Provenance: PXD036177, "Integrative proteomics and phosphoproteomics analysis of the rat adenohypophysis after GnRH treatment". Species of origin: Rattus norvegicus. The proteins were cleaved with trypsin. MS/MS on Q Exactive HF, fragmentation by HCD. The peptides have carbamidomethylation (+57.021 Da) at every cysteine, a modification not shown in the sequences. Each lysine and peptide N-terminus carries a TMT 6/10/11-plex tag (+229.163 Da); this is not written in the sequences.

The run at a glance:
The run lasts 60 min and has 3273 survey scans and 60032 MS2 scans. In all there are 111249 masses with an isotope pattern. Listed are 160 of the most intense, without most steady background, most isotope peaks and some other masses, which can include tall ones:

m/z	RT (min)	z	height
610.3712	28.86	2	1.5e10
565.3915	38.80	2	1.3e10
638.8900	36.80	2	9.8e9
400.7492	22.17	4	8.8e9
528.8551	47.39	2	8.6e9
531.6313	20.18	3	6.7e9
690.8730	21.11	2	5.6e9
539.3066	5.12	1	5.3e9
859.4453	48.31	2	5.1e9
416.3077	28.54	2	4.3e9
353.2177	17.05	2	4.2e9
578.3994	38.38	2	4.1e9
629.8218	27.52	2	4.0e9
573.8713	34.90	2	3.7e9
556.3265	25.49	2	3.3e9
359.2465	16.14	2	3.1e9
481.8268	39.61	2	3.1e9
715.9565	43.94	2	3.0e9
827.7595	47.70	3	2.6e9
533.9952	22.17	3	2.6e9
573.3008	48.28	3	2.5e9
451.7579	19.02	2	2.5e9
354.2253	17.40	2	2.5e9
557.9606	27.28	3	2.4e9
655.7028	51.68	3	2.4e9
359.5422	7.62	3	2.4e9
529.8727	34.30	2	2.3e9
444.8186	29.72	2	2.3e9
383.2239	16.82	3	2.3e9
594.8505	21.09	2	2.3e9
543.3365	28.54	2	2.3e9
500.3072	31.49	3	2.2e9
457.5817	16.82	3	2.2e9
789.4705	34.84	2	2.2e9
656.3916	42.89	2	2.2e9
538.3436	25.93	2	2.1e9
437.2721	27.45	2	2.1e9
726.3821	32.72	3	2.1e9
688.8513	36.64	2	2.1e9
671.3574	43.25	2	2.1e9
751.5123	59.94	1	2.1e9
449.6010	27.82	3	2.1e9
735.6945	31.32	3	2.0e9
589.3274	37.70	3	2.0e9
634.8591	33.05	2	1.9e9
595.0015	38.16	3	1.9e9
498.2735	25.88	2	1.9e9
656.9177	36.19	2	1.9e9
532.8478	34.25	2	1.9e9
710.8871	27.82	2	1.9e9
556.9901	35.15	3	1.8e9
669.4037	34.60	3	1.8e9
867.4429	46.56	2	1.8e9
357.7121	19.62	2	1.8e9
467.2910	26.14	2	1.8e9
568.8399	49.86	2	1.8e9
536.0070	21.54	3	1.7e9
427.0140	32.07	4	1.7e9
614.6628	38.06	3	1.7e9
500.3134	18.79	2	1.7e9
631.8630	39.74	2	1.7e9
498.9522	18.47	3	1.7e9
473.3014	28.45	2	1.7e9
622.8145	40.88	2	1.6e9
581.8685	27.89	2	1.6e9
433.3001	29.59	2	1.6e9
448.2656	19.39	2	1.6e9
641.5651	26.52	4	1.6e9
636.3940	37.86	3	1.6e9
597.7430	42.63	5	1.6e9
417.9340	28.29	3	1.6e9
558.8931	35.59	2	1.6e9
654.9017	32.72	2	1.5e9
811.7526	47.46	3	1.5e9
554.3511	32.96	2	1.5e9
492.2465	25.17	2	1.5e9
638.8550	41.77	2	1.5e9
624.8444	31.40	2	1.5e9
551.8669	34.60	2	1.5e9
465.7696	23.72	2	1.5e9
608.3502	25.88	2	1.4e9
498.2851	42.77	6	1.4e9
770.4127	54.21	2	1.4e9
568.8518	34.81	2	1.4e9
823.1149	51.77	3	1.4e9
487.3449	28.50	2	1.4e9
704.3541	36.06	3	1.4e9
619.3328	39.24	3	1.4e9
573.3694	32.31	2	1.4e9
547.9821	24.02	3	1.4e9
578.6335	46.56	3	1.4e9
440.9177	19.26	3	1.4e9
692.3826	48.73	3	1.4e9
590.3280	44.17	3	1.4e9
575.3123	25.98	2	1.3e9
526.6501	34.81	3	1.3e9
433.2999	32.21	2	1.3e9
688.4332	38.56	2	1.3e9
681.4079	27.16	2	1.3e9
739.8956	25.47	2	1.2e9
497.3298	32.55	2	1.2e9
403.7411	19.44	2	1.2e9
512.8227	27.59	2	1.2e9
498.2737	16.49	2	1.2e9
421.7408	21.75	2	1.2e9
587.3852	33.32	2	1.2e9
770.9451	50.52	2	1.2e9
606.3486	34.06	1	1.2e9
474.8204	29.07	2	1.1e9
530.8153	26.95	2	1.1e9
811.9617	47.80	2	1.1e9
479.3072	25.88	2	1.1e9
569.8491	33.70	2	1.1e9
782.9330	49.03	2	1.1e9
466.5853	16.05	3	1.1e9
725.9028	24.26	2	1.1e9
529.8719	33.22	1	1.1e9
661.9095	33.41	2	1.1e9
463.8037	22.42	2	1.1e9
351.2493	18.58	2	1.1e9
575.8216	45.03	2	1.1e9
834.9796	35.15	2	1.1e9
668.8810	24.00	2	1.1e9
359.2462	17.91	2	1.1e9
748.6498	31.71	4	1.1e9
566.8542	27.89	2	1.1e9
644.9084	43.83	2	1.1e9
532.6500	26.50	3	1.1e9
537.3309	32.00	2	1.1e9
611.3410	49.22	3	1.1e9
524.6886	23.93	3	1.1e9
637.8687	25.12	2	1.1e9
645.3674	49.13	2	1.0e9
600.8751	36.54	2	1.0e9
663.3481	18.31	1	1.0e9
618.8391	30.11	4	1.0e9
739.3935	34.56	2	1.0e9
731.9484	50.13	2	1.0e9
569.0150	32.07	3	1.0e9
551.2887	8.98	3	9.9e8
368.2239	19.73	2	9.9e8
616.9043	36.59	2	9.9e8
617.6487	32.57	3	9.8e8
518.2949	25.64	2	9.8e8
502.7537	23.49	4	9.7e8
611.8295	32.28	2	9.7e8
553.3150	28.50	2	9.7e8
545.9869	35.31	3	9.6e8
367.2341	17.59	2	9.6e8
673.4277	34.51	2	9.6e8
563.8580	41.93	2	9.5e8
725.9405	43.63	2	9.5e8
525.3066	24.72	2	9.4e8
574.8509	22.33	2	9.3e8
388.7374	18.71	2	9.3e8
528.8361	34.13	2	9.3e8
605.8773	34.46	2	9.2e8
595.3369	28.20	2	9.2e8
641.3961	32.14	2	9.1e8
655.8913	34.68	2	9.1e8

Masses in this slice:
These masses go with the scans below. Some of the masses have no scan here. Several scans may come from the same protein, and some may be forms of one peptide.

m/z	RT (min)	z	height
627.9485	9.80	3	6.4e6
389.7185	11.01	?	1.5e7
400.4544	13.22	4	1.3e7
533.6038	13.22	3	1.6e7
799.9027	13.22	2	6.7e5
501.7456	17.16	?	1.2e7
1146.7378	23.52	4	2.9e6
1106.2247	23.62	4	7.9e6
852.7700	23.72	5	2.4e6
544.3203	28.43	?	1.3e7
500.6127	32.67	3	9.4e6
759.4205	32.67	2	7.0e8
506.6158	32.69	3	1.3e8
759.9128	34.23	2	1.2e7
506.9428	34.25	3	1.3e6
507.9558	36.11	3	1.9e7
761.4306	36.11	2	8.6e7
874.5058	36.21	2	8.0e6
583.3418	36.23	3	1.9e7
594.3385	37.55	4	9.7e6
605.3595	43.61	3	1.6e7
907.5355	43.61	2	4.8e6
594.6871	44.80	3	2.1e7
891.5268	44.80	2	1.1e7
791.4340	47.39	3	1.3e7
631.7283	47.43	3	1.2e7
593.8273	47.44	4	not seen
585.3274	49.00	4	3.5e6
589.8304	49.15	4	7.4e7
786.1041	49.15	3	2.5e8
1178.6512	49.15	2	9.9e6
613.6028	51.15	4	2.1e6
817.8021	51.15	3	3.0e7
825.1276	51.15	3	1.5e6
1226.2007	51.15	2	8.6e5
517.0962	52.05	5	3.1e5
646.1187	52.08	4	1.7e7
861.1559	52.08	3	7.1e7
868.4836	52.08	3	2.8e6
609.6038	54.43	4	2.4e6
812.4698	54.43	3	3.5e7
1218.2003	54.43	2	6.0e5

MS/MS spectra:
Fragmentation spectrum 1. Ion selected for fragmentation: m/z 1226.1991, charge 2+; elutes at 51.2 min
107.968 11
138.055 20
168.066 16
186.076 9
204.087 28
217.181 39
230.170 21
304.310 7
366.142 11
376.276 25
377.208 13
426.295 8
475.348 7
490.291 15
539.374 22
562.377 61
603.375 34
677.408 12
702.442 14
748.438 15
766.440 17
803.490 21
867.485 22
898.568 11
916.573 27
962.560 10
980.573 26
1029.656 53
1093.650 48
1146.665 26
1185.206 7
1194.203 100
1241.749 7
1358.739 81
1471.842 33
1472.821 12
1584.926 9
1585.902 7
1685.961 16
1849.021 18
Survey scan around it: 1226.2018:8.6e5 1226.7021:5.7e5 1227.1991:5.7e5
Labelled peaks: y_1 +K = 376.276 | y_2 +V = 475.348 | y_3 +S = 562.377 | y_4 +D = 677.408 | y_5 +A = 748.438 | y_9 = 1146.665 | y_11 +PD = 1358.739 | y_12 +L = 1471.842 | y_13 +I = 1584.926 | y_14 +T = 1685.961 | y_15 +Y = 1849.021 | b_1 +M(+15.99) = 377.208 | b_2 +L = 490.291 | b_3 +I = 603.375 | b_4 +Y = 766.440 | b_5 +T = 867.485 | b_6 +I = 980.573 | b_7 +L = 1093.650 | b_2-CH4SO = 426.295 | b_3-CH4SO = 539.374 | b_4-CH4SO = 702.442 | b_5-CH4SO = 803.490 | b_6-CH4SO = 916.573 | b_6-H2O = 962.560 | b_7-CH4SO = 1029.656 | parent-CH4SO^2 = 1194.203 | tag ion = 230.170
Peptide candidates:
* M(+15.99)LIYTILPDGEVIADSVK, 99%
Source protein: Alpha-1-inhibitor 3 (A1i3, P14046) (or a close relative)

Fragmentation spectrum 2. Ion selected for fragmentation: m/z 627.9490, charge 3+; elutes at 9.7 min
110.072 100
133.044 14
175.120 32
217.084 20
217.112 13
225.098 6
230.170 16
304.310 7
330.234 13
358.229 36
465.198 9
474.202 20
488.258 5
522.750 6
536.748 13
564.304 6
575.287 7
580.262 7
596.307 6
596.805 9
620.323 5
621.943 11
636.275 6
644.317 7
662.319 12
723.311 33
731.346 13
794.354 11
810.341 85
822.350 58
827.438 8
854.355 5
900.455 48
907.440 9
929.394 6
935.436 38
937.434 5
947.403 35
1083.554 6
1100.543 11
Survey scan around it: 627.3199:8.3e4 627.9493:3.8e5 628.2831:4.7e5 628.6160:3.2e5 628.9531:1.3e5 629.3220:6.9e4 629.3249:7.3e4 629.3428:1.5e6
Labelled peaks: y_1 +R = 175.120 | y_5 = 636.275 | y_6 +S = 723.311 | y_7 +S = 810.341 | y_8 +H = 947.403 | y_8^2 = 474.202 | b_2 +EE = 488.258 | b_3 +S = 575.287 | b_4 +S = 662.319 | b_5 +C = 822.350 | b_6 +I = 935.436 | b_7^2 +H = 536.748 | b_8^2 +S = 580.262 | b_13^2 = 854.355 | y_8-H2O = 929.394 | y_8-H2O^2 = 465.198 | b_4-H2O = 644.317 | a_5 = 794.354 | a_6 = 907.440 | parent-H2O^3 = 621.943 | int(HS) = 225.098 | immonium H = 110.072 | immonium C(cam) = 133.044 | tag ion = 230.170
Peptide candidates:
* EESSCIHSSCTAER, 99%
Source protein: Alpha-1-inhibitor 3 (A1i3, P14046) (or a close relative)

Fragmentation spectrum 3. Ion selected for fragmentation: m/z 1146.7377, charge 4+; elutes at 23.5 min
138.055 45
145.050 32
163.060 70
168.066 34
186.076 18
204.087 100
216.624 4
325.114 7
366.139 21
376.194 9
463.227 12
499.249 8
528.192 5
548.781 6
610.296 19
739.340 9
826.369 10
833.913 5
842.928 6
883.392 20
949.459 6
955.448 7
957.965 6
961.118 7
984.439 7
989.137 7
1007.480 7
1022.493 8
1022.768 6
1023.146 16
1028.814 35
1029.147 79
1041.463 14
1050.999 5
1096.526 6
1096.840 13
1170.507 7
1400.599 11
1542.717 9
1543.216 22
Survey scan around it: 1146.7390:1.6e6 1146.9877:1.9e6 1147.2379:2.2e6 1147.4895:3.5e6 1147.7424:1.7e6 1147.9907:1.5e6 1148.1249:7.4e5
Labelled peaks: y_4 = 376.194 | y_5 +S = 463.227 | y_6 +F = 610.296 | y_7 +E = 739.340 | y_8 +S = 826.369 | y_9 +G = 883.392 | y_10 +T = 984.439 | y_11 +G = 1041.463 | y_12 +E = 1170.507 | y_14 +TE = 1400.599 | b_6^2 = 499.249 | b_7^2 +V = 548.781 | b_15^2 = 949.459 | HexNAc fragment oxonium = 138.055 | HexNAc-2H2O oxonium = 168.066 | HexNAc-H2O oxonium = 186.076 | HexNAc oxonium = 204.087 | HexHexNAc oxonium = 366.139 | Hex2HexNAc oxonium = 528.192 | Y0^3 = 961.118 | Y1^3 = 1028.814 | Y1^2 = 1542.717 | Y1^3 13C = 1029.147 | Y1^2 13C = 1543.216
Peptide candidates:
* M(+15.99)HQAFHVN(+1702.58)ATVTEEGTGSEFSGSGR, 90%
Source protein: Alpha-1-inhibitor 3 (A1i3, P14046) (or a close relative)

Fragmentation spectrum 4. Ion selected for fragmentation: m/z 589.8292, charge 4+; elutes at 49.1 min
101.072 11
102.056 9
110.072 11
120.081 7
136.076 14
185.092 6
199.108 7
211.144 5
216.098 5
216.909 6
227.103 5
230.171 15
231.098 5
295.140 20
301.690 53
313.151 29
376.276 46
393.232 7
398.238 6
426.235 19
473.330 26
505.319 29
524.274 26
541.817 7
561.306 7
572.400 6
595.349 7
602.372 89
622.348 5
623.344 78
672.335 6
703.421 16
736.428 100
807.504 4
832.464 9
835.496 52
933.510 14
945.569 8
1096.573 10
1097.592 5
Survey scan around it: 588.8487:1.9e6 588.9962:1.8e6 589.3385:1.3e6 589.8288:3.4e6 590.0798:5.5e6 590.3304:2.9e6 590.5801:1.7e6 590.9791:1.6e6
Labelled peaks: y_1 +K = 376.276 | y_2 +E = 505.319 | y_3 +P = 602.372 | y_3^2 = 301.690 | y_4 +T = 703.421 | y_5 +E = 832.464 | y_6 +T = 933.510 | y_7 +Y = 1096.573 | b_1 +Y = 393.232 | b_2 +M = 524.274 | b_3 +V = 623.344 | b_4 +L = 736.428 | b_5 +V = 835.496 | a_3 = 595.349 | a_5 = 807.504 | int(PS) = 185.092 | int(TP) = 199.108 | int(SQ) = 216.098 | int(PE) = 227.103 | int(TE) = 231.098 | int(PSQ-H2O) = 295.140 | int(PSQ) = 313.151 | int(PSQL) = 426.235 | immonium Q = 101.072 | immonium E = 102.056 | immonium Y = 136.076 | tag ion = 230.171
Peptide candidates:
* YMVLVPSQLYTETPEK, 99%
Source protein: Alpha-1-inhibitor 3 (A1i3, P14046) (or a close relative)

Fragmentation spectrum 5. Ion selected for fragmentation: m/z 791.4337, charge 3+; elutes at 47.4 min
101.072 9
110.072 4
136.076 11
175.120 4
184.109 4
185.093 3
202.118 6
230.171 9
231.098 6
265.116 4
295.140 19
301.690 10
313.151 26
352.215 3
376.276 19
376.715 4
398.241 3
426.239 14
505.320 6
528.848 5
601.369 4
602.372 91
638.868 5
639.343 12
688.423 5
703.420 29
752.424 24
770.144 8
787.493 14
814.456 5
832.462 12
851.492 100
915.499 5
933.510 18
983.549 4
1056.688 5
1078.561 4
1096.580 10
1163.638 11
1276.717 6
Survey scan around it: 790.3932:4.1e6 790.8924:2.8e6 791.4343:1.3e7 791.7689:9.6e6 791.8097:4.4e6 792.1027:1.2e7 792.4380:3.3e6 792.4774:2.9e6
Relative to scan 4, this peptide measures about 15.99 Da heavier. The peaks in common include scan 4's y_1, y_2, y_3, y_3^2, y_4, y_5, y_6 and y_7. Moved by the same mass: scan 4's b_3 to 639.343, b_4 to 752.424, b_5 to 851.492.
Labelled peaks: y_1 +K = 376.276 | y_2 +E = 505.320 | y_3 +P = 602.372 | y_3^2 = 301.690 | y_4 +T = 703.420 | y_4^2 = 352.215 | y_5 +E = 832.462 | y_6 +T = 933.510 | y_7 +Y = 1096.580 | b_3 +YM(+15.99)V = 639.343 | b_4 +L = 752.424 | b_5 +V = 851.492 | b_8 +PSQ = 1163.638 | b_9 +L = 1276.717 | y_5-H2O = 814.456 | y_6-H2O = 915.499 | y_7-H2O = 1078.561 | b_4-CH4SO = 688.423 | b_5-CH4SO = 787.493 | int(PS) = 185.093 | int(TE) = 231.098 | int(PSQ-H2O) = 295.140 | int(PSQ) = 313.151 | int(PSQL) = 426.239 | immonium Q = 101.072 | immonium Y = 136.076 | tag ion = 230.171
Peptide candidates:
* YM(+15.99)VLVPSQLYTETPEK, 99%
Source protein: Alpha-1-inhibitor 3 (A1i3, P14046) (or a close relative)

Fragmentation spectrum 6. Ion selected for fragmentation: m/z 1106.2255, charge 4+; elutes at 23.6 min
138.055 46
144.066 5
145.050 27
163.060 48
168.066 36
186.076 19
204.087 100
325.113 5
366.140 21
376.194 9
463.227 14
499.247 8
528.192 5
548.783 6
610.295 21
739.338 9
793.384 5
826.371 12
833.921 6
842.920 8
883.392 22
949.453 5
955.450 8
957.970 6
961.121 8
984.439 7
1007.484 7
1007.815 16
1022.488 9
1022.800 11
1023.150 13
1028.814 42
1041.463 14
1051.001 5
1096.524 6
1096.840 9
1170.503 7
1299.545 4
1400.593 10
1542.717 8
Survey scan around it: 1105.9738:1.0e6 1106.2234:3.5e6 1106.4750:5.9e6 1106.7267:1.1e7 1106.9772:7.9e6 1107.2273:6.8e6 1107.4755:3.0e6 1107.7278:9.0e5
Labelled peaks: y_4 = 376.194 | y_5 +S = 463.227 | y_6 +F = 610.295 | y_7 +E = 739.338 | y_8 +S = 826.371 | y_9 +G = 883.392 | y_10 +T = 984.439 | y_11 +G = 1041.463 | y_12 +E = 1170.503 | y_13 +E = 1299.545 | y_14 +T = 1400.593 | b_6^2 = 499.247 | b_7^2 +V = 548.783 | b_15^2 = 949.453 | HexNAc fragment oxonium = 138.055 | HexNAc fragment oxonium = 144.066 | HexNAc-2H2O oxonium = 168.066 | HexNAc-H2O oxonium = 186.076 | HexNAc oxonium = 204.087 | HexHexNAc oxonium = 366.140 | Hex2HexNAc oxonium = 528.192 | Y0^3 = 961.121 | Y1^3 = 1028.814 | Y1^2 = 1542.717
Peptide candidates:
* M(+15.99)HQAFHVN(+1540.53)ATVTEEGTGSEFSGSGR, 90%
Source protein: Alpha-1-inhibitor 3 (A1i3, P14046) (or a close relative)

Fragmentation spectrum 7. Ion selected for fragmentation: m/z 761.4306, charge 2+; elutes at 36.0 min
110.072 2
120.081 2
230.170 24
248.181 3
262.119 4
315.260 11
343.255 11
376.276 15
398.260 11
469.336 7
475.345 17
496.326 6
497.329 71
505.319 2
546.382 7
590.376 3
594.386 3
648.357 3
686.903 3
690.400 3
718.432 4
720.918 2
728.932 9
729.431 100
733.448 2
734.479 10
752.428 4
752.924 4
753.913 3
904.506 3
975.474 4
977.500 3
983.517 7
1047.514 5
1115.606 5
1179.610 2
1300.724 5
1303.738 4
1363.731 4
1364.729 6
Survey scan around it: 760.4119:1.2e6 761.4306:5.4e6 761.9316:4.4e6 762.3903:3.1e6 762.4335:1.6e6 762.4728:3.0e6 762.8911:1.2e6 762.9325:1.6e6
Labelled peaks: y_1 +K = 376.276 | y_2 +V = 475.345 | y_3 +D = 590.376 | y_4 +Q = 718.432 | y_5 +W = 904.506 | y_7 +M(+15.99)Q = 1179.610 | b_1 +I = 343.255 | b_6 = 1047.514 | y_7-CH4SO = 1115.606 | b_6-CH4SO = 983.517 | a_1 = 315.260 | parent-CH4SO^2 = 729.431 | parent-H2O^2 = 752.428 | parent-NH3^2 = 752.924 | tag ion = 230.170
Peptide candidates:
* IM(+15.99)QWQDVK, 99%
Source protein: Alpha-1-inhibitor 3 (A1i3, P14046) (or a close relative)

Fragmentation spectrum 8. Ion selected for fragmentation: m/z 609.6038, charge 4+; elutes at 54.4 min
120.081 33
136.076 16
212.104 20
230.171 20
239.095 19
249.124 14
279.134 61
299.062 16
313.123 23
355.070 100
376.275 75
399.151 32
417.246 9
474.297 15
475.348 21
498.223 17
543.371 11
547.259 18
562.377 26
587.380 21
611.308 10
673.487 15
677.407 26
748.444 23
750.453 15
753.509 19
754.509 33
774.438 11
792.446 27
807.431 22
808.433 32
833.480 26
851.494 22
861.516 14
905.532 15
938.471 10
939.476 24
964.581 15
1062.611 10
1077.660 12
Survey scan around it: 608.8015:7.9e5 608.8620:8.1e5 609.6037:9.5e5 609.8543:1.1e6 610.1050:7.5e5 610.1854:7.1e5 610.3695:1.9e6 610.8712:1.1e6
Compared with scan 1, the neutral mass is about 16.00 Da lighter. Shared peaks include that scan's y_1, y_2, y_3, y_4 and y_5. Shifted by that mass: scan 1's b_2 to 474.297, b_3 to 587.380, b_4 to 750.453, b_5 to 851.494, b_6 to 964.581.
Labelled peaks: y_1 +K = 376.275 | y_2 +V = 475.348 | y_3 +S = 562.377 | y_4 +D = 677.407 | y_5 +A = 748.444 | y_6 +I = 861.516 | b_2 +ML = 474.297 | b_3 +I = 587.380 | b_4 +Y = 750.453 | b_5 +T = 851.494 | b_6 +I = 964.581 | b_7 +L = 1077.660 | b_5-H2O = 833.480 | int(PDGE) = 399.151 | int(PDGEV) = 498.223 | int(PDGEVI) = 611.308 | immonium Y = 136.076 | tag ion = 230.171
Peptide candidates:
* MLIYTILPDGEVIADSVK, 99%
Source protein: Alpha-1-inhibitor 3 (A1i3, P14046) (or a close relative)

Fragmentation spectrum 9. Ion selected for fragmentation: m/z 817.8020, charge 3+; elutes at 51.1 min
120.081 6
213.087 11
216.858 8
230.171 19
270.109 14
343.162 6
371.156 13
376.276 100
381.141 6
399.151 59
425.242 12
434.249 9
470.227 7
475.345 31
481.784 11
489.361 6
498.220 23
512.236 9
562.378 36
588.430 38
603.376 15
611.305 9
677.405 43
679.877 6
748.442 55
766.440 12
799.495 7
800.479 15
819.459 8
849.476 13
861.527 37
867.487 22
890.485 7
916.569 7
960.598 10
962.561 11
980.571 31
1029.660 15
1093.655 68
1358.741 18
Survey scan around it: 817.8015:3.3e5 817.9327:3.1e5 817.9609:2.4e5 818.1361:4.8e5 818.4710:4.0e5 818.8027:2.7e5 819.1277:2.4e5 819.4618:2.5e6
Same neutral mass as scan 1, at another charge and at about the same time. The peaks in common include that scan's b_6, b_7, y_1, y_2, y_3, y_4, y_5 and y_11.
Labelled peaks: y_1 +K = 376.276 | y_2 +V = 475.345 | y_3 +S = 562.378 | y_4 +D = 677.405 | y_5 +A = 748.442 | y_6 +I = 861.527 | y_7 +V = 960.598 | y_11 = 1358.741 | y_11^2 = 679.877 | b_3 +M(+15.99)LI = 603.376 | b_4 +Y = 766.440 | b_5 +T = 867.487 | b_6 +I = 980.571 | b_7 +L = 1093.655 | b_5-H2O = 849.476 | b_6-CH4SO = 916.569 | b_6-H2O = 962.561 | b_7-CH4SO = 1029.660 | int(PD) = 213.087 | int(PDG) = 270.109 | int(PDGE) = 399.151 | int(PDGEV) = 498.220 | int(PDGEVI) = 611.305 | tag ion = 230.171
Peptide candidates:
* M(+15.99)LIYTILPDGEVIADSVK, 99%
Source protein: Alpha-1-inhibitor 3 (A1i3, P14046) (or a close relative)

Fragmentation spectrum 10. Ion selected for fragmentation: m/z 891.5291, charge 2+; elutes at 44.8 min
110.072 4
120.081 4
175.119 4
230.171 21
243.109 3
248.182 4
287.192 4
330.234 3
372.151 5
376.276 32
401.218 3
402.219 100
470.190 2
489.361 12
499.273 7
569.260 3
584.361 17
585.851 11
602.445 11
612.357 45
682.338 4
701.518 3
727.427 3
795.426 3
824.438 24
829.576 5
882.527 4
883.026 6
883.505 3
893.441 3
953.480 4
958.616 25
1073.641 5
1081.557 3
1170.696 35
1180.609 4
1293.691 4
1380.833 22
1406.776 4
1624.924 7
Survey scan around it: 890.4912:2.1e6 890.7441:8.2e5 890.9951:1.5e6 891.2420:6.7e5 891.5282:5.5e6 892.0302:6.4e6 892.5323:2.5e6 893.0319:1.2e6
Labelled peaks: y_1 +K = 376.276 | y_2 +I = 489.361 | y_3 +L = 602.445 | y_4 +V = 701.518 | y_5 +Q = 829.576 | y_6 +E = 958.616 | y_7 +N(+0.98) = 1073.641 | y_8 +P = 1170.696 | y_8^2 = 585.851 | y_10 +PI = 1380.833 | b_1 +G = 287.192 | b_2 +D = 402.219 | b_3 +P = 499.273 | b_4 +I = 612.357 | b_6 +PN(+0.98) = 824.438 | b_7 +E = 953.480 | b_9 +QV = 1180.609 | b_10 +L = 1293.691 | b_11 +I = 1406.776 | a_4 = 584.361 | parent-H2O^2 = 882.527 | int(PN(+0.98)EQ) = 470.190 | int(PN(+0.98)EQV) = 569.260 | int(PN(+0.98)EQVL) = 682.338 | tag ion = 230.171 | parent-H2O^2 13C = 883.026
Peptide candidates:
* GDPIPN(+0.98)EQVLIK, 99%
Source protein: Alpha-1-inhibitor 3 (A1i3, P14046)

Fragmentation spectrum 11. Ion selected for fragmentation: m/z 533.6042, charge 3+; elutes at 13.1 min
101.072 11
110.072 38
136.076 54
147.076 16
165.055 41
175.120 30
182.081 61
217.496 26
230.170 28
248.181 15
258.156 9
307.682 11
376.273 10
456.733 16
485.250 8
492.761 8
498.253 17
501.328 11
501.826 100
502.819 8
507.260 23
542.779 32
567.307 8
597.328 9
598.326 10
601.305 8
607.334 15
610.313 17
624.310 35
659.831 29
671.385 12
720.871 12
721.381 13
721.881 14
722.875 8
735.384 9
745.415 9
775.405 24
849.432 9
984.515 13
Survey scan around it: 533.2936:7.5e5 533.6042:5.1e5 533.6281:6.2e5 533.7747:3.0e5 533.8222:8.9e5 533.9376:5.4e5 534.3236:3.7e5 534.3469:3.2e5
Labelled peaks: y_1 +Y = 182.081 | b_3 +HAE = 567.307 | b_5 +AH = 775.405 | b_6^2 +H = 456.733 | b_7^2 +T = 507.260 | b_8^2 +A = 542.779 | b_9^2 +Y = 624.310 | b_10^2 +A = 659.831 | b_7-H2O^2 = 498.253 | immonium H = 110.072 | immonium Y = 136.076 | tag ion = 230.170
Peptide candidates:
* HAEAHHTAYAVY, 99%
Source protein: Alpha-1-inhibitor 3 (A1i3, P14046) (or a close relative)

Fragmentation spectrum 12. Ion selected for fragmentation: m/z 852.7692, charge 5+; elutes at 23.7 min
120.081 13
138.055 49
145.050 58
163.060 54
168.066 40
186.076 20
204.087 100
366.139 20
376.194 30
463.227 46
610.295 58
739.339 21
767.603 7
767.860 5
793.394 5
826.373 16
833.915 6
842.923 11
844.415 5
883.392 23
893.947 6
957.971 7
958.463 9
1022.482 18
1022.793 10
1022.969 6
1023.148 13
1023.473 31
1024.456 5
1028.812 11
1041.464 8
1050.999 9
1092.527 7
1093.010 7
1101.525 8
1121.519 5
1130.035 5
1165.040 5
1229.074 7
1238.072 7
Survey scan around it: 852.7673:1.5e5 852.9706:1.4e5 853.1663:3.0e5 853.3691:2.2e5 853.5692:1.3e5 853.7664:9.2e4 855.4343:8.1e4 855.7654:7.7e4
Labelled peaks: no assignments
Peptide candidates: unassigned

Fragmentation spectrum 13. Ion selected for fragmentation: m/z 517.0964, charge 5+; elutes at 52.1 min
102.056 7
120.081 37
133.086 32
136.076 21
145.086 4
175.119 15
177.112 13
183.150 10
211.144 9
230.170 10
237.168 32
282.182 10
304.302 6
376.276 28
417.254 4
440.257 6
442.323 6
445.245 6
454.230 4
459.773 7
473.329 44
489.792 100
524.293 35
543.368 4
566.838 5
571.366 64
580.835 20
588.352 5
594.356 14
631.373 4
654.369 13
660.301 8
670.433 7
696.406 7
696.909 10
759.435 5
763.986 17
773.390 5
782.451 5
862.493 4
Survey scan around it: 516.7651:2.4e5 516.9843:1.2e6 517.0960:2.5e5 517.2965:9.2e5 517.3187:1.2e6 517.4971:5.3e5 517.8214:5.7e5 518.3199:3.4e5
Labelled peaks: y_1 +K = 376.276 | y_2 +P = 473.329 | y_2^2 = 237.168 | y_3 +D = 588.352 | b_3 +NLH = 594.356 | b_6^2 +PLN = 459.773 | b_7^2 +E = 524.293 | b_8^2 +L = 580.835 | b_9^2 +F = 654.369 | b_11^2 +PL = 759.435 | int(PL-CO) = 183.150 | int(PL) = 211.144 | int(PLA) = 282.182 | int(PLAY) = 445.245 | int(PLNE) = 454.230 | immonium E = 102.056 | immonium F = 120.081 | immonium Y = 136.076 | tag ion = 230.170
Peptide candidates:
* NLHPLNELFPLAYIEDPK, 99%
Source protein: Alpha-1-inhibitor 3 (A1i3, P14046) (or a close relative)

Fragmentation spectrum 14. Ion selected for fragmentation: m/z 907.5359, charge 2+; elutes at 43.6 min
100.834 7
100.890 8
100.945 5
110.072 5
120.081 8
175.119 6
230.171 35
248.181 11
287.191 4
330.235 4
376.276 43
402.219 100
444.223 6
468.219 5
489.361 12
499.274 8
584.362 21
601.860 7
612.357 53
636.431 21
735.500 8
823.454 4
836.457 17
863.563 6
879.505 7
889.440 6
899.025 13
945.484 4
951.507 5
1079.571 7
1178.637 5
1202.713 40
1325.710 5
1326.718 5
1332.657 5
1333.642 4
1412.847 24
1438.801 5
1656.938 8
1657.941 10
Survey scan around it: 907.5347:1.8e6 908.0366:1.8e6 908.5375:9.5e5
Labelled peaks: y_1 +K = 376.276 | y_2 +I = 489.361 | y_3 +F = 636.431 | y_4 +V = 735.500 | y_5 +Q = 863.563 | y_8 +PNQ = 1202.713 | y_8^2 = 601.860 | y_10 +PI = 1412.847 | b_1 +G = 287.191 | b_2 +D = 402.219 | b_3 +P = 499.274 | b_4 +I = 612.357 | b_6 +PN = 823.454 | b_7 +Q = 951.507 | b_8 +Q = 1079.571 | b_9 +V = 1178.637 | b_10 +F = 1325.710 | b_11 +I = 1438.801 | a_4 = 584.362 | parent-NH3^2 = 899.025 | int(PNQQ) = 468.219 | immonium F = 120.081 | tag ion = 230.171 | b_10 13C = 1326.718
Peptide candidates:
* GDPIPNQQVFIK, 99%
Source protein: a variant or close relative of Alpha-1-inhibitor 3 (A1i3, P14046)

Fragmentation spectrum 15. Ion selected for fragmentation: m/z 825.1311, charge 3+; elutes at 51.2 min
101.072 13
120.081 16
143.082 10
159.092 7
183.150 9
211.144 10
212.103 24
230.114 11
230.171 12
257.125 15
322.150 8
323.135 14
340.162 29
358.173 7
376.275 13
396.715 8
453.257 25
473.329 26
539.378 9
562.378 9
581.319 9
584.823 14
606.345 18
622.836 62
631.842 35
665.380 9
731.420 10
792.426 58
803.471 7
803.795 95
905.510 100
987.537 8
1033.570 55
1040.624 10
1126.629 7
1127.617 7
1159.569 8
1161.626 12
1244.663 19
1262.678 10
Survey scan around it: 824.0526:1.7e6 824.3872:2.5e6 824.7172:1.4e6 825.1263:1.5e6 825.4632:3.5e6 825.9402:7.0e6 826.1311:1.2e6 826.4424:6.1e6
Labelled peaks: no assignments
Peptide candidates: no peptide assigned

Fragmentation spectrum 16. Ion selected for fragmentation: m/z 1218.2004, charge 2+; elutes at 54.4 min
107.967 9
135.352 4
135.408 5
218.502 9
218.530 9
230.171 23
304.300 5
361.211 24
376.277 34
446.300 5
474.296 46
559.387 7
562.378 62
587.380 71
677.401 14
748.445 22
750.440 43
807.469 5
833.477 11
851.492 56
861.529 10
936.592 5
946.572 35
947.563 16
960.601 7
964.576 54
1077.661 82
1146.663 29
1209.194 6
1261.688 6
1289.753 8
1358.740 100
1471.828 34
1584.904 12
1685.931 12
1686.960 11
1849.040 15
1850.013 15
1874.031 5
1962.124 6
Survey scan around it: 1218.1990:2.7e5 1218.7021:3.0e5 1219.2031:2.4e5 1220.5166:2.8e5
The same neutral mass as scan 8, at another charge and at about the same time. The peaks in common include that scan's b_5, b_6, b_7, y_1, y_3, y_4, y_5 and y_6.
Labelled peaks: y_1 +K = 376.277 | y_3 +SV = 562.378 | y_4 +D = 677.401 | y_5 +A = 748.445 | y_6 +I = 861.529 | y_7 +V = 960.601 | y_9 +GE = 1146.663 | y_10 +D = 1261.688 | y_11 +P = 1358.740 | y_12 +L = 1471.828 | y_13 +I = 1584.904 | y_14 +T = 1685.931 | y_15 +Y = 1849.040 | y_16 +I = 1962.124 | b_1 +M = 361.211 | b_2 +L = 474.296 | b_3 +I = 587.380 | b_4 +Y = 750.440 | b_5 +T = 851.492 | b_6 +I = 964.576 | b_7 +L = 1077.661 | b_9 +PD = 1289.753 | b_15 = 1874.031 | b_5-H2O = 833.477 | b_6-H2O = 946.572 | a_2 = 446.300 | a_3 = 559.387 | parent-H2O^2 = 1209.194 | tag ion = 230.171
Peptide candidates:
* MLIYTILPDGEVIADSVK, 99%
Source protein: Alpha-1-inhibitor 3 (A1i3, P14046) (or a close relative)

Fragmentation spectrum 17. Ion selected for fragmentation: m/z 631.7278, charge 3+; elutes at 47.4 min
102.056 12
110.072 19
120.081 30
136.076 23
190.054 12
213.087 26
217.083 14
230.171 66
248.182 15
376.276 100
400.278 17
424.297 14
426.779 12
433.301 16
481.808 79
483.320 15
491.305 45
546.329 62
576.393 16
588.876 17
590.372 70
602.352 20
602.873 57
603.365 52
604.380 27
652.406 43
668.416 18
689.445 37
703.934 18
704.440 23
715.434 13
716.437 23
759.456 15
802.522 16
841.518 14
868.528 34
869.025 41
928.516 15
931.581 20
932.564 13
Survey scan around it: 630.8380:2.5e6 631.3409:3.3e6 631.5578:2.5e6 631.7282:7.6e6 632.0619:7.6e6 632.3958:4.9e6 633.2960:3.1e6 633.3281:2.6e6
Labelled peaks: y_1 +K = 376.276 | y_2 +D = 491.305 | y_3 +V = 590.372 | y_4 +V = 689.445 | y_5 +L = 802.522 | b_3^2 +KLF = 424.297 | b_4^2 +D = 481.808 | b_5^2 +E = 546.329 | b_6^2 +L = 602.873 | b_7^2 +V = 652.406 | b_9^2 +VD = 759.456 | immonium E = 102.056 | immonium F = 120.081 | tag ion = 230.171
Peptide candidates:
* KLFDELVVDK, 99%
Source protein: Alpha-1-inhibitor 3 (A1i3, P14046) (or a close relative)

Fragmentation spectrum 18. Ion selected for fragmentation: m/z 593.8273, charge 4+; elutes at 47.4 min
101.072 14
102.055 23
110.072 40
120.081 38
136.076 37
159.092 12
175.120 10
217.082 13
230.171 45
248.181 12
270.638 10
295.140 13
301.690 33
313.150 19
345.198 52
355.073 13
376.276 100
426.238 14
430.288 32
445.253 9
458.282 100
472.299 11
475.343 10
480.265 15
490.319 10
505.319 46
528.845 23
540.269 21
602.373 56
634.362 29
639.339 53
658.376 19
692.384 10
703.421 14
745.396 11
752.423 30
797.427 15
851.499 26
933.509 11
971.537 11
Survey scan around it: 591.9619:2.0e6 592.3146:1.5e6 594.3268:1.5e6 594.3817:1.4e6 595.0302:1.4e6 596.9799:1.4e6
Same neutral mass as scan 5, at another charge and at about the same time. The peaks in common include that scan's b_4, b_5, y_1, y_2, y_3, y_3^2, y_4 and y_6.
Labelled peaks: y_1 +K = 376.276 | y_2 +E = 505.319 | y_3 +P = 602.373 | y_3^2 = 301.690 | y_4 +T = 703.421 | y_6 +TE = 933.509 | b_2 +YM(+15.99) = 540.269 | b_3 +V = 639.339 | b_4 +L = 752.423 | b_5 +V = 851.499 | int(PSQ-H2O) = 295.140 | int(PSQ) = 313.150 | int(PSQL) = 426.238 | immonium Q = 101.072 | immonium E = 102.055 | immonium Y = 136.076 | tag ion = 230.171
Peptide candidates:
* YM(+15.99)VLVPSQLYTETPEK, 99%
Source protein: Alpha-1-inhibitor 3 (A1i3, P14046) (or a close relative)

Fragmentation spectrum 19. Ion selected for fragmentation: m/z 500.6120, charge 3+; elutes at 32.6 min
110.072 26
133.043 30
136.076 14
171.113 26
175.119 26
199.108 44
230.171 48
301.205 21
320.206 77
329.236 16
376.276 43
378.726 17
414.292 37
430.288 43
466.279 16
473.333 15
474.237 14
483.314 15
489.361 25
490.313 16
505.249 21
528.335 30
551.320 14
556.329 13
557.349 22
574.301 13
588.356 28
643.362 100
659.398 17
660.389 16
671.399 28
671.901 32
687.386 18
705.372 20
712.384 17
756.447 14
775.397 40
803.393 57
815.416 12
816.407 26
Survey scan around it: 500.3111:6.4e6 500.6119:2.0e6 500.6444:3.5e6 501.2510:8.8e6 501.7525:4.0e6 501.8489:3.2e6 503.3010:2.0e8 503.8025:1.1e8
Labelled peaks: no assignments
Peptide candidates: not identified

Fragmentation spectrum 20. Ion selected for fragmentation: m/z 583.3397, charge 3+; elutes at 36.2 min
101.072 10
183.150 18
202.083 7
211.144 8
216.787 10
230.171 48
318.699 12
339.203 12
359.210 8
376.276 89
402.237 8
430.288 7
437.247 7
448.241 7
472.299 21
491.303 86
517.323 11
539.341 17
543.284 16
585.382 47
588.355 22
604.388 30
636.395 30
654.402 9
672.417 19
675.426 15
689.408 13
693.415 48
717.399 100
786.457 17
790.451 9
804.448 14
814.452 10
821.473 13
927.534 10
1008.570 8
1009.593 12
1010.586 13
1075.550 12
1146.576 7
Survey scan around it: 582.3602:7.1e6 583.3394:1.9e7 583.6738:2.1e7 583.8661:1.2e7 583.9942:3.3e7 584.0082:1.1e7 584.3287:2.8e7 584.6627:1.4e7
Labelled peaks: y_1 +K = 376.276 | y_2 +Y = 539.341 | y_3 +P = 636.395 | y_3^2 = 318.699 | y_4 +G = 693.415 | y_5 +Q = 821.473 | b_2 +SL = 430.288 | b_3 +S = 517.323 | b_4 +A = 588.355 | b_5 +E = 717.399 | b_6 +P = 814.452 | b_7 +I = 927.534 | y_5-NH3 = 804.448 | a_5 = 689.408 | a_6 = 786.457 | int(PI-CO) = 183.150 | int(PI) = 211.144 | int(PIQ) = 339.203 | immonium Q = 101.072 | tag ion = 230.171
Peptide candidates:
* SLSAEPIQGPYK, 99%
Source protein: Alpha-1-inhibitor 3 (A1i3, P14046) (or a close relative)

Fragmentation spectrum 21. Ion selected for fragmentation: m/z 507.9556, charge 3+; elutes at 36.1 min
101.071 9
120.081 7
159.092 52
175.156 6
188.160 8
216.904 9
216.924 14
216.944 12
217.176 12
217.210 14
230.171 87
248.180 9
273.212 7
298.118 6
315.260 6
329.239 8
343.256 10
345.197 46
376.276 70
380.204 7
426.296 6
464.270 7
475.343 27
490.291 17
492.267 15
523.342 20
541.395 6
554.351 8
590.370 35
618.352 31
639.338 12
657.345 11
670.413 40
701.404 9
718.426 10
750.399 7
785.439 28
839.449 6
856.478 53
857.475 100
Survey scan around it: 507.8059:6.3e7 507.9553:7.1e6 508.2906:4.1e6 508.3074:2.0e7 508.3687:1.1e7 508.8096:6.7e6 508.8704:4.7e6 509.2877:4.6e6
The same neutral mass as scan 7, at another charge and at about the same time. Recurring here: that scan's b_1, y_1, y_2, y_3 and y_4.
Labelled peaks: y_1 +K = 376.276 | y_2 +V = 475.343 | y_3 +D = 590.370 | y_4 +Q = 718.426 | b_1 +I = 343.256 | b_2 +M(+15.99) = 490.291 | b_3 +Q = 618.352 | y_4-NH3 = 701.404 | b_3-CH4SO = 554.351 | a_1 = 315.260 | immonium Q = 101.071 | immonium W = 159.092 | tag ion = 230.171
Peptide candidates:
* IM(+15.99)QWQDVK, 99%
Source protein: Alpha-1-inhibitor 3 (A1i3, P14046) (or a close relative)

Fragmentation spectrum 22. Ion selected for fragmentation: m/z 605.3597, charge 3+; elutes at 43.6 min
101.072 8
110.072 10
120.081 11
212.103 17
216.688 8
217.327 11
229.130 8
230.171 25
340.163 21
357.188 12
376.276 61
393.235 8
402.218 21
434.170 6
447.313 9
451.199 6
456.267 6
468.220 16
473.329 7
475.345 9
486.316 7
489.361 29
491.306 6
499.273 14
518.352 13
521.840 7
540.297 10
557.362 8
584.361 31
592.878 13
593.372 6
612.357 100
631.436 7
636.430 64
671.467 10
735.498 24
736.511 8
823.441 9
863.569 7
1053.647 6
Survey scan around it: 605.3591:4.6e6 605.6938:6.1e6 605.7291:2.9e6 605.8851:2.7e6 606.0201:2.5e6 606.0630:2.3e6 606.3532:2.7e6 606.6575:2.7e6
The same neutral mass as scan 14, at another charge and at about the same time. The peaks in common include that scan's b_2, b_3, b_4, y_1, y_2, y_3 and y_4.
Labelled peaks: y_1 +K = 376.276 | y_2 +I = 489.361 | y_3 +F = 636.430 | y_4 +V = 735.498 | b_2 +GD = 402.218 | b_3 +P = 499.273 | b_4 +I = 612.357 | a_4 = 584.361 | int(PN) = 212.103 | int(PNQ) = 340.163 | int(PNQQ) = 468.220 | immonium Q = 101.072 | immonium F = 120.081 | tag ion = 230.171
Peptide candidates:
* GDPIPNQQVFIK, 99%
Source protein: a variant or close relative of Alpha-1-inhibitor 3 (A1i3, P14046)

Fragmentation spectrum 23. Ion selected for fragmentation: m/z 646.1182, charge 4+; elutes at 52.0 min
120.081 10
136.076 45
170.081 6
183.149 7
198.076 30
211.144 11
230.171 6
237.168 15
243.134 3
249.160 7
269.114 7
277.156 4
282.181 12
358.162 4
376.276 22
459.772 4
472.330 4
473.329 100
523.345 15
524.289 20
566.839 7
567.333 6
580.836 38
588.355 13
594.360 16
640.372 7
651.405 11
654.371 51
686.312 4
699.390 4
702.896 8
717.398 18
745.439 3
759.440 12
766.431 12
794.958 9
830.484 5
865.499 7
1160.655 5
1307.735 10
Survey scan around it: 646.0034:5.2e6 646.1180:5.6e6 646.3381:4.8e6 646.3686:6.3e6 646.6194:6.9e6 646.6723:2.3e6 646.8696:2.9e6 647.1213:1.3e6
The same neutral mass as scan 13, at another charge and at about the same time. The peaks in common include scan 13's b_7^2, b_8^2, b_9^2, b_11^2, y_1, y_2, y_2^2 and y_3.
Labelled peaks: y_1 +K = 376.276 | y_2 +P = 473.329 | y_2^2 = 237.168 | y_3 +D = 588.355 | y_4 +E = 717.398 | y_5 +I = 830.484 | b_3 +NLH = 594.360 | b_6^2 +PLN = 459.772 | b_7^2 +E = 524.289 | b_8 +L = 1160.655 | b_8^2 = 580.836 | b_9 +F = 1307.735 | b_9^2 = 654.371 | b_10^2 +P = 702.896 | b_11^2 +L = 759.440 | b_12^2 +A = 794.958 | y_4-H2O = 699.390 | int(PL-CO) = 183.149 | int(PL) = 211.144 | int(EL) = 243.134 | int(YI-CO) = 249.160 | int(YI) = 277.156 | int(PLA) = 282.181 | int(IED) = 358.162 | immonium F = 120.081 | immonium Y = 136.076 | tag ion = 230.171
Peptide candidates:
* NLHPLNELFPLAYIEDPK, 99%
Source protein: Alpha-1-inhibitor 3 (A1i3, P14046) (or a close relative)

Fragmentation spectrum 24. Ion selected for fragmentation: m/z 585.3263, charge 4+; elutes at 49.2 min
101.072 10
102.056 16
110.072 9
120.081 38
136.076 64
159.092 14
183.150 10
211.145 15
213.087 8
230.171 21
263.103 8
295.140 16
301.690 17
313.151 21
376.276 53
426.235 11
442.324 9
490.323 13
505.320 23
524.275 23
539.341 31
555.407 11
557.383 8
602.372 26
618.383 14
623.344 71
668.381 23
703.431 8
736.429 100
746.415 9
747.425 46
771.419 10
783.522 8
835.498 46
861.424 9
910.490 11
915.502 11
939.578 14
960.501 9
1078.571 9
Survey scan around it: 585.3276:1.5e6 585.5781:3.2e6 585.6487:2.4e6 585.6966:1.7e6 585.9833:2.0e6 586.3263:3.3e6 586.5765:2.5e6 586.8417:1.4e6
Compared with scan 4, this peptide measures about 18.01 Da lighter. Recurring here: that scan's b_2, b_3, b_4, b_5, y_1, y_2, y_3 and y_3^2. Moved by the same mass: that scan's y_6 to 915.502, y_7 to 1078.571.
Labelled peaks: y_1 +K = 376.276 | y_2 +E = 505.320 | y_3 +P = 602.372 | y_3^2 = 301.690 | y_6 +T(-18.01)ET = 915.502 | y_7 +Y = 1078.571 | b_2 +YM = 524.275 | b_3 +V = 623.344 | b_4 +L = 736.429 | b_5 +V = 835.498 | int(T(-18.01)E) = 213.087 | int(PSQ-H2O) = 295.140 | int(PSQ) = 313.151 | int(PSQL) = 426.235 | immonium Q = 101.072 | immonium E = 102.056 | immonium Y = 136.076 | tag ion = 230.171
Peptide candidates:
* YMVLVPSQLYT(-18.01)ETPEK, 55%
* YMVLVPSQLYTE(-18.01)TPEK, 20%
* YMVLVPSQLYTET(-18.01)PEK, 15%
* none of these, 10%
The fragments leave the site open.
Source protein: Alpha-1-inhibitor 3 (A1i3, P14046) (or a close relative)

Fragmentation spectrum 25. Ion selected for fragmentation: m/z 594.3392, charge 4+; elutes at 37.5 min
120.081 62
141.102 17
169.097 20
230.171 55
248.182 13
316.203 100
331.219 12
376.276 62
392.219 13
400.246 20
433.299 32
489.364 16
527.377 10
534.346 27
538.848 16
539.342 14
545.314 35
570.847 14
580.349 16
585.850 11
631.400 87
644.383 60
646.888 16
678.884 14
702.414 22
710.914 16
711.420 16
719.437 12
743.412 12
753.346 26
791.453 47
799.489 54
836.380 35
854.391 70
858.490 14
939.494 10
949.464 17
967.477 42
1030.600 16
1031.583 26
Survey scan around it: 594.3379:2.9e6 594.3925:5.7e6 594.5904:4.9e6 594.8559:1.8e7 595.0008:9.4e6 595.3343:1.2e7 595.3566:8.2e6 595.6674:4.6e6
Labelled peaks: y_1 +K = 376.276 | y_2 +Y = 539.342 | y_4^2 +PM(+15.99) = 392.219 | y_5^2 +K = 570.847 | y_7^2 +TD = 678.884 | b_3 +ESV = 545.314 | b_4 +V = 644.383 | b_5 +F = 791.453 | y_5-CH4SO^2 = 538.848 | y_7-CH4SO^2 = 646.888 | a_1 = 331.219 | immonium F = 120.081 | tag ion = 230.171
Peptide candidates:
* ESVVFVQTDKPM(+15.99)YK, 90%
* ESVVFVQTDKP(+15.99)MYK, 10%
The fragments leave the site open.
Source protein: Alpha-1-inhibitor 3 (A1i3, P14046) (or a close relative)

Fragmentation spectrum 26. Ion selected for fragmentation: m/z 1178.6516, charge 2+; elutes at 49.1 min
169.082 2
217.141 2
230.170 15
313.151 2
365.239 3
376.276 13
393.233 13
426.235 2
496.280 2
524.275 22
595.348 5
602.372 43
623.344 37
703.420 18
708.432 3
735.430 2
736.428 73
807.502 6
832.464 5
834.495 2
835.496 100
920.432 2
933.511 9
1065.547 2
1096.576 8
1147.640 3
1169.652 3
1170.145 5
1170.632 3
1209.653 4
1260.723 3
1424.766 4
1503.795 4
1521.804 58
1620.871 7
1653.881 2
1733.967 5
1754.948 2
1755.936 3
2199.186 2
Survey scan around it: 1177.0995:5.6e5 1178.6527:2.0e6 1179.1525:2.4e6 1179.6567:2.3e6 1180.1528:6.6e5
The same neutral mass as scan 4, at another charge and at about the same time. Shared peaks include scan 4's b_4, b_5, y_1, y_3, y_4, y_5, y_6 and y_7.
Labelled peaks: y_1 +K = 376.276 | y_3 +PE = 602.372 | y_4 +T = 703.420 | y_5 +E = 832.464 | y_6 +T = 933.511 | y_7 +Y = 1096.576 | y_8 +L = 1209.653 | y_11 +PSQ = 1521.804 | y_12 +V = 1620.871 | y_13 +L = 1733.967 | b_1 +Y = 393.233 | b_2 +M = 524.275 | b_3 +V = 623.344 | b_4 +L = 736.428 | b_5 +V = 835.496 | b_8 +PSQ = 1147.640 | b_9 +L = 1260.723 | b_12 +YTE = 1653.881 | y_11-H2O = 1503.795 | a_1 = 365.239 | a_2 = 496.280 | a_3 = 595.348 | a_4 = 708.432 | a_5 = 807.502 | parent-H2O^2 = 1169.652 | parent-NH3^2 = 1170.145 | int(PSQ) = 313.151 | int(PSQL) = 426.235 | tag ion = 230.170
Peptide candidates:
* YMVLVPSQLYTETPEK, 99%
Source protein: Alpha-1-inhibitor 3 (A1i3, P14046) (or a close relative)

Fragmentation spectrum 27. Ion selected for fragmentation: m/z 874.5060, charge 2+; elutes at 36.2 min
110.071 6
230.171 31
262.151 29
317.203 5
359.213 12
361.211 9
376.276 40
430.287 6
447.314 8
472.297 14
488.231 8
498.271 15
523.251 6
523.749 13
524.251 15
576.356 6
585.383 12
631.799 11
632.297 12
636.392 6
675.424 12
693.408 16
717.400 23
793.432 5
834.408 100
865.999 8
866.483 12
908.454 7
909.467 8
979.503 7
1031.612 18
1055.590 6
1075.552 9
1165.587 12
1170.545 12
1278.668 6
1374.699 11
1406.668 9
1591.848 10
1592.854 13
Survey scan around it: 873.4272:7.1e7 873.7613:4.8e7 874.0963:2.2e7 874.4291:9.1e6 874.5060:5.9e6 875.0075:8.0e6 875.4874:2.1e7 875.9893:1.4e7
The same neutral mass as scan 20, in a different charge state and at about the same time. The peaks in common include scan 20's b_2, b_5, y_1, y_3 and y_4.
Labelled peaks: y_1 +K = 376.276 | y_3 +PY = 636.392 | y_4 +G = 693.408 | y_7 +PIQ = 1031.612 | b_1 +S = 317.203 | b_2 +L = 430.287 | b_5 +SAE = 717.400 | b_8 +PIQ = 1055.590 | parent-NH3^2 = 865.999 | tag ion = 230.171
Peptide candidates:
* SLSAEPIQGPYK, 99%
Source protein: Alpha-1-inhibitor 3 (A1i3, P14046) (or a close relative)

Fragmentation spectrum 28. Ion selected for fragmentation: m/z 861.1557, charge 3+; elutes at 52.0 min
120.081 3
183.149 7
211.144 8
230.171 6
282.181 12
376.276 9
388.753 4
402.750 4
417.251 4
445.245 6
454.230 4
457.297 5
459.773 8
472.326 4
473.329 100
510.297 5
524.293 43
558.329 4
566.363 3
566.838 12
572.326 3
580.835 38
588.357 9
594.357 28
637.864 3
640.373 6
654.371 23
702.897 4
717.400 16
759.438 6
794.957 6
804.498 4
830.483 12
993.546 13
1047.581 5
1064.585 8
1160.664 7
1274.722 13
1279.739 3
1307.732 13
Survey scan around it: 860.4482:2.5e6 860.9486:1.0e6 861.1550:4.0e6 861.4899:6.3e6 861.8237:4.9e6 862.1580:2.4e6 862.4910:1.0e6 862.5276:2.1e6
The same neutral mass as scan 13, at another charge and at about the same time. The peaks in common include that scan's b_6^2, b_7^2, b_8^2, b_9^2, b_11^2, y_1, y_2 and y_3.
Labelled peaks: y_1 +K = 376.276 | y_2 +P = 473.329 | y_3 +D = 588.357 | y_4 +E = 717.400 | y_5 +I = 830.483 | y_6 +Y = 993.546 | y_7 +A = 1064.585 | y_9 +PL = 1274.722 | y_9^2 = 637.864 | b_2 +NL = 457.297 | b_3 +H = 594.357 | b_5 +PL = 804.498 | b_5^2 = 402.750 | b_6^2 +N = 459.773 | b_7 +E = 1047.581 | b_7^2 = 524.293 | b_8 +L = 1160.664 | b_8^2 = 580.835 | b_9 +F = 1307.732 | b_9^2 = 654.371 | b_10^2 +P = 702.897 | b_11^2 +L = 759.438 | b_12^2 +A = 794.957 | b_8-NH3^2 = 572.326 | a_3 = 566.363 | a_9 = 1279.739 | int(PL-CO) = 183.149 | int(PL) = 211.144 | int(PLA) = 282.181 | int(PLAY) = 445.245 | int(PLNE) = 454.230 | int(PLAYI) = 558.329 | immonium F = 120.081 | tag ion = 230.171
Peptide candidates:
* NLHPLNELFPLAYIEDPK, 99%
Source protein: Alpha-1-inhibitor 3 (A1i3, P14046) (or a close relative)

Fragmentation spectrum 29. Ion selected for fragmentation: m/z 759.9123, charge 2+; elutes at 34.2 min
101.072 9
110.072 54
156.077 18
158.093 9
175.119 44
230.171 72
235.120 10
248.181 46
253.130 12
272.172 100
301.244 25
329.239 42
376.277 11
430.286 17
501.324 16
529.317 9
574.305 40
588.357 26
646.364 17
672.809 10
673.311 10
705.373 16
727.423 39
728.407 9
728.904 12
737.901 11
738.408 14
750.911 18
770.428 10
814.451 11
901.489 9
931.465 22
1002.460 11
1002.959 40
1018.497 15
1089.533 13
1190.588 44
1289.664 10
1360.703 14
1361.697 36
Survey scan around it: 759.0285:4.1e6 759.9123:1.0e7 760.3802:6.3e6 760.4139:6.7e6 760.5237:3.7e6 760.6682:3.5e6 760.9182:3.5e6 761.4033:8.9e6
Labelled peaks: y_1 +R = 175.119 | y_6 = 705.373 | y_8 +PQ(+0.98) = 931.465 | y_9 +S = 1018.497 | y_10 +A = 1089.533 | y_11 +T = 1190.588 | b_1 +V = 329.239 | b_2 +T = 430.286 | b_3 +A = 501.324 | b_4 +S = 588.357 | b_6 +PQ(+0.98) = 814.451 | b_7 +S = 901.489 | y_1-NH3 = 158.093 | a_1 = 301.244 | parent-H2O^2 = 750.911 | tag ion = 230.171
Peptide candidates:
* VTASPQ(+0.98)SLCGLR, 98%
Source protein: Alpha-1-inhibitor 3 (A1i3, P14046) (or a close relative)

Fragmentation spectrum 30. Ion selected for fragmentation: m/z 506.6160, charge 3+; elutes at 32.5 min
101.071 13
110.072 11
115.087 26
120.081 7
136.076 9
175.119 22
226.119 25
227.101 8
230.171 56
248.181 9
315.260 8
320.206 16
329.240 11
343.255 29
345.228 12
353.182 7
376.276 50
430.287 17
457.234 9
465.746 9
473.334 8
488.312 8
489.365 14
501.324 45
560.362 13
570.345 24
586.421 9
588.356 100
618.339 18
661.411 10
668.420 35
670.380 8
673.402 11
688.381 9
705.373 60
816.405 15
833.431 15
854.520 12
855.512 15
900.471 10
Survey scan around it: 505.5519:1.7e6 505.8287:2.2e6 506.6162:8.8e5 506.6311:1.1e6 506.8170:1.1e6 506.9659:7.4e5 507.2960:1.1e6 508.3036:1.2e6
Against scan 29, this peptide measures about 0.98 Da lighter. The peaks in common include that scan's b_1, b_2, b_3, b_4, y_1 and y_6.
Labelled peaks: y_1 +R = 175.119 | y_3 +GL = 345.228 | y_5 +LC = 618.339 | y_6 +S = 705.373 | y_7 +Q = 833.431 | y_8^2 +P = 465.746 | b_1 +V = 329.240 | b_2 +T = 430.287 | b_3 +A = 501.324 | b_4 +S = 588.356 | y_7-NH3 = 816.405 | y_8-NH3^2 = 457.234 | b_4-H2O = 570.345 | a_3 = 473.334 | a_4 = 560.362 | int(PQ) = 226.119 | immonium Q = 101.071 | tag ion = 230.171
Peptide candidates:
* VTASPQSLCGLR, 99%
Source protein: Alpha-1-inhibitor 3 (A1i3, P14046) (or a close relative)

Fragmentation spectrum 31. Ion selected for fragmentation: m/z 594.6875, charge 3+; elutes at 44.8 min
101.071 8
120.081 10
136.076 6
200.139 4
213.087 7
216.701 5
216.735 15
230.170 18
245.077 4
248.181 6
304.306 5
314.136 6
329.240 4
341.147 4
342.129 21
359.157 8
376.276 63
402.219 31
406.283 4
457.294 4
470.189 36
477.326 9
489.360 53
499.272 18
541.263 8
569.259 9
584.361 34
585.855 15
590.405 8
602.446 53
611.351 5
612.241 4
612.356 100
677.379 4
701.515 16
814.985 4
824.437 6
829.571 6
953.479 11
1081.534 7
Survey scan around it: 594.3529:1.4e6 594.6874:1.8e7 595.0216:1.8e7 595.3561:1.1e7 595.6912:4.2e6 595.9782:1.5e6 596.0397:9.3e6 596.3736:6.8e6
The same neutral mass as scan 10, at another charge and at about the same time. The peaks in common include that scan's b_6, b_7, y_1, y_2, y_3, y_4, y_5 and y_8^2.
Labelled peaks: y_1 +K = 376.276 | y_2 +I = 489.360 | y_3 +L = 602.446 | y_4 +V = 701.515 | y_5 +Q = 829.571 | y_8^2 +PN(+0.98)E = 585.855 | b_2 +GD = 402.219 | b_3 +P = 499.272 | b_4 +I = 612.356 | b_6 +PN(+0.98) = 824.437 | b_7 +E = 953.479 | b_8 +Q = 1081.534 | a_4 = 584.361 | int(DP) = 213.087 | int(N(+0.98)E) = 245.077 | int(PN(+0.98)E) = 342.129 | int(PN(+0.98)EQ) = 470.189 | int(PN(+0.98)EQV) = 569.259 | immonium Q = 101.071 | tag ion = 230.170
Peptide candidates:
* GDPIPN(+0.98)EQVLIK, 95%
Source protein: Alpha-1-inhibitor 3 (A1i3, P14046)

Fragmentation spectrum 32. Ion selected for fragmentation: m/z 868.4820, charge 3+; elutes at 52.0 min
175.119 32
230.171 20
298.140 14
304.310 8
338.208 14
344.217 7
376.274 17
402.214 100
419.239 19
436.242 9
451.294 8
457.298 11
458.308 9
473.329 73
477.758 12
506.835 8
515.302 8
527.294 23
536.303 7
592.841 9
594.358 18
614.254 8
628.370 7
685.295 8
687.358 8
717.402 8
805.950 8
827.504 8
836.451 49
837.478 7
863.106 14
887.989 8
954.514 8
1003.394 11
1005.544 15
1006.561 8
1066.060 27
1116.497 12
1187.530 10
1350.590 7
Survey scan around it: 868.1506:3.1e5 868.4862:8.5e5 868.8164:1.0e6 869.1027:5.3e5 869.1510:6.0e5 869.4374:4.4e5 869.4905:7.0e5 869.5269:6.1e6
Labelled peaks: y_1 +K = 376.274 | y_2 +P = 473.329 | y_4 +ED = 717.402 | y_15^2 = 1005.544 | b_1 +N = 344.217 | b_2 +L = 457.298 | b_3 +H = 594.358 | b_12^2 = 805.950 | b_16^2 = 1066.060 | tag ion = 230.171
Peptide candidates:
* NLHPLNELFPLAYIEDPK, carrying a sodium ion in place of a proton (+21.982 Da) at an undetermined site, 40%
* none of these, 60%
Source protein: Alpha-1-inhibitor 3 (A1i3, P14046) (or a close relative), if the peptide is right

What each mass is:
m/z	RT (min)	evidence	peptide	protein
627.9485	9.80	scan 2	EESSCIHSSCTAER	A1i3 (or a close relative)
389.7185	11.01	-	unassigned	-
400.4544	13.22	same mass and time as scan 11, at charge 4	HAEAHHTAYAVY	A1i3 (or a close relative)
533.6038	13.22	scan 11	HAEAHHTAYAVY	A1i3 (or a close relative)
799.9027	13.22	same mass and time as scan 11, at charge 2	HAEAHHTAYAVY	A1i3 (or a close relative)
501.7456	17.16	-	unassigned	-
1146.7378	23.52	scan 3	M(+15.99)HQAFHVN(+1702.58)ATVTEEGTGSEFSGSGR	A1i3 (or a close relative)
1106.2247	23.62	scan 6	M(+15.99)HQAFHVN(+1540.53)ATVTEEGTGSEFSGSGR	A1i3 (or a close relative)
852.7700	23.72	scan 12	unassigned	-
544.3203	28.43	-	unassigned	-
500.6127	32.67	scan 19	unassigned	-
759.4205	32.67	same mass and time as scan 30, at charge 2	VTASPQSLCGLR	A1i3 (or a close relative)
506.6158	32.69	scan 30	VTASPQSLCGLR	A1i3 (or a close relative)
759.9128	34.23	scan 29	VTASPQ(+0.98)SLCGLR	A1i3 (or a close relative)
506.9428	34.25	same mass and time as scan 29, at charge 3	VTASPQ(+0.98)SLCGLR	A1i3 (or a close relative)
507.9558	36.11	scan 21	IM(+15.99)QWQDVK	A1i3 (or a close relative)
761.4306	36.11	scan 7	IM(+15.99)QWQDVK	A1i3 (or a close relative)
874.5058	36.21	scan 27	SLSAEPIQGPYK	A1i3 (or a close relative)
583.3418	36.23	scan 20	SLSAEPIQGPYK	A1i3 (or a close relative)
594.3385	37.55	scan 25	ESVVFVQTDKPM(+15.99)YK (site uncertain)	A1i3 (or a close relative)
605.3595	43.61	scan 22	GDPIPNQQVFIK	a variant or close relative of A1i3
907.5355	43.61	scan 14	GDPIPNQQVFIK	a variant or close relative of A1i3
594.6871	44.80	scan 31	GDPIPN(+0.98)EQVLIK	A1i3
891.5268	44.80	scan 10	GDPIPN(+0.98)EQVLIK	A1i3
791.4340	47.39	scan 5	YM(+15.99)VLVPSQLYTETPEK	A1i3 (or a close relative)
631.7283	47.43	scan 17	KLFDELVVDK	A1i3 (or a close relative)
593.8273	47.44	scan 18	YM(+15.99)VLVPSQLYTETPEK	A1i3 (or a close relative)
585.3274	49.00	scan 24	YMVLVPSQLYT(-18.01)ETPEK (site uncertain)	A1i3 (or a close relative)
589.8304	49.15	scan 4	YMVLVPSQLYTETPEK	A1i3 (or a close relative)
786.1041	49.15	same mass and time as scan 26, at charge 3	YMVLVPSQLYTETPEK	A1i3 (or a close relative)
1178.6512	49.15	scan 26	YMVLVPSQLYTETPEK	A1i3 (or a close relative)
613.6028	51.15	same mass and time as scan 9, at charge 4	M(+15.99)LIYTILPDGEVIADSVK	A1i3 (or a close relative)
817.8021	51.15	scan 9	M(+15.99)LIYTILPDGEVIADSVK	A1i3 (or a close relative)
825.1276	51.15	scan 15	unassigned	-
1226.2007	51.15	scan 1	M(+15.99)LIYTILPDGEVIADSVK	A1i3 (or a close relative)
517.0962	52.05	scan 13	NLHPLNELFPLAYIEDPK	A1i3 (or a close relative)
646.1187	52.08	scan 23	NLHPLNELFPLAYIEDPK	A1i3 (or a close relative)
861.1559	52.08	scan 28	NLHPLNELFPLAYIEDPK	A1i3 (or a close relative)
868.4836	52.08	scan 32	NLHPLNELFPLAYIEDPK + a sodium ion in place of a proton (+21.982 Da) (site open) (only a guess)	A1i3 (or a close relative), if the peptide is right
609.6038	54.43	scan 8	MLIYTILPDGEVIADSVK	A1i3 (or a close relative)
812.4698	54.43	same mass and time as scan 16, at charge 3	MLIYTILPDGEVIADSVK	A1i3 (or a close relative)
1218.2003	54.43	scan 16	MLIYTILPDGEVIADSVK	A1i3 (or a close relative)

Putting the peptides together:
- Scans 1, 2, 3, 4, 5, 6, 7, 8, 9, 10, 11, 13, 14, 16, 17, 18, 20, 21, 22, 23, 24, 25, 26, 27, 28, 29, 30 and 31: 13 peptides of Alpha-1-inhibitor 3 (A1i3, P14046) or of its close relatives. Scan 32 may belong here too.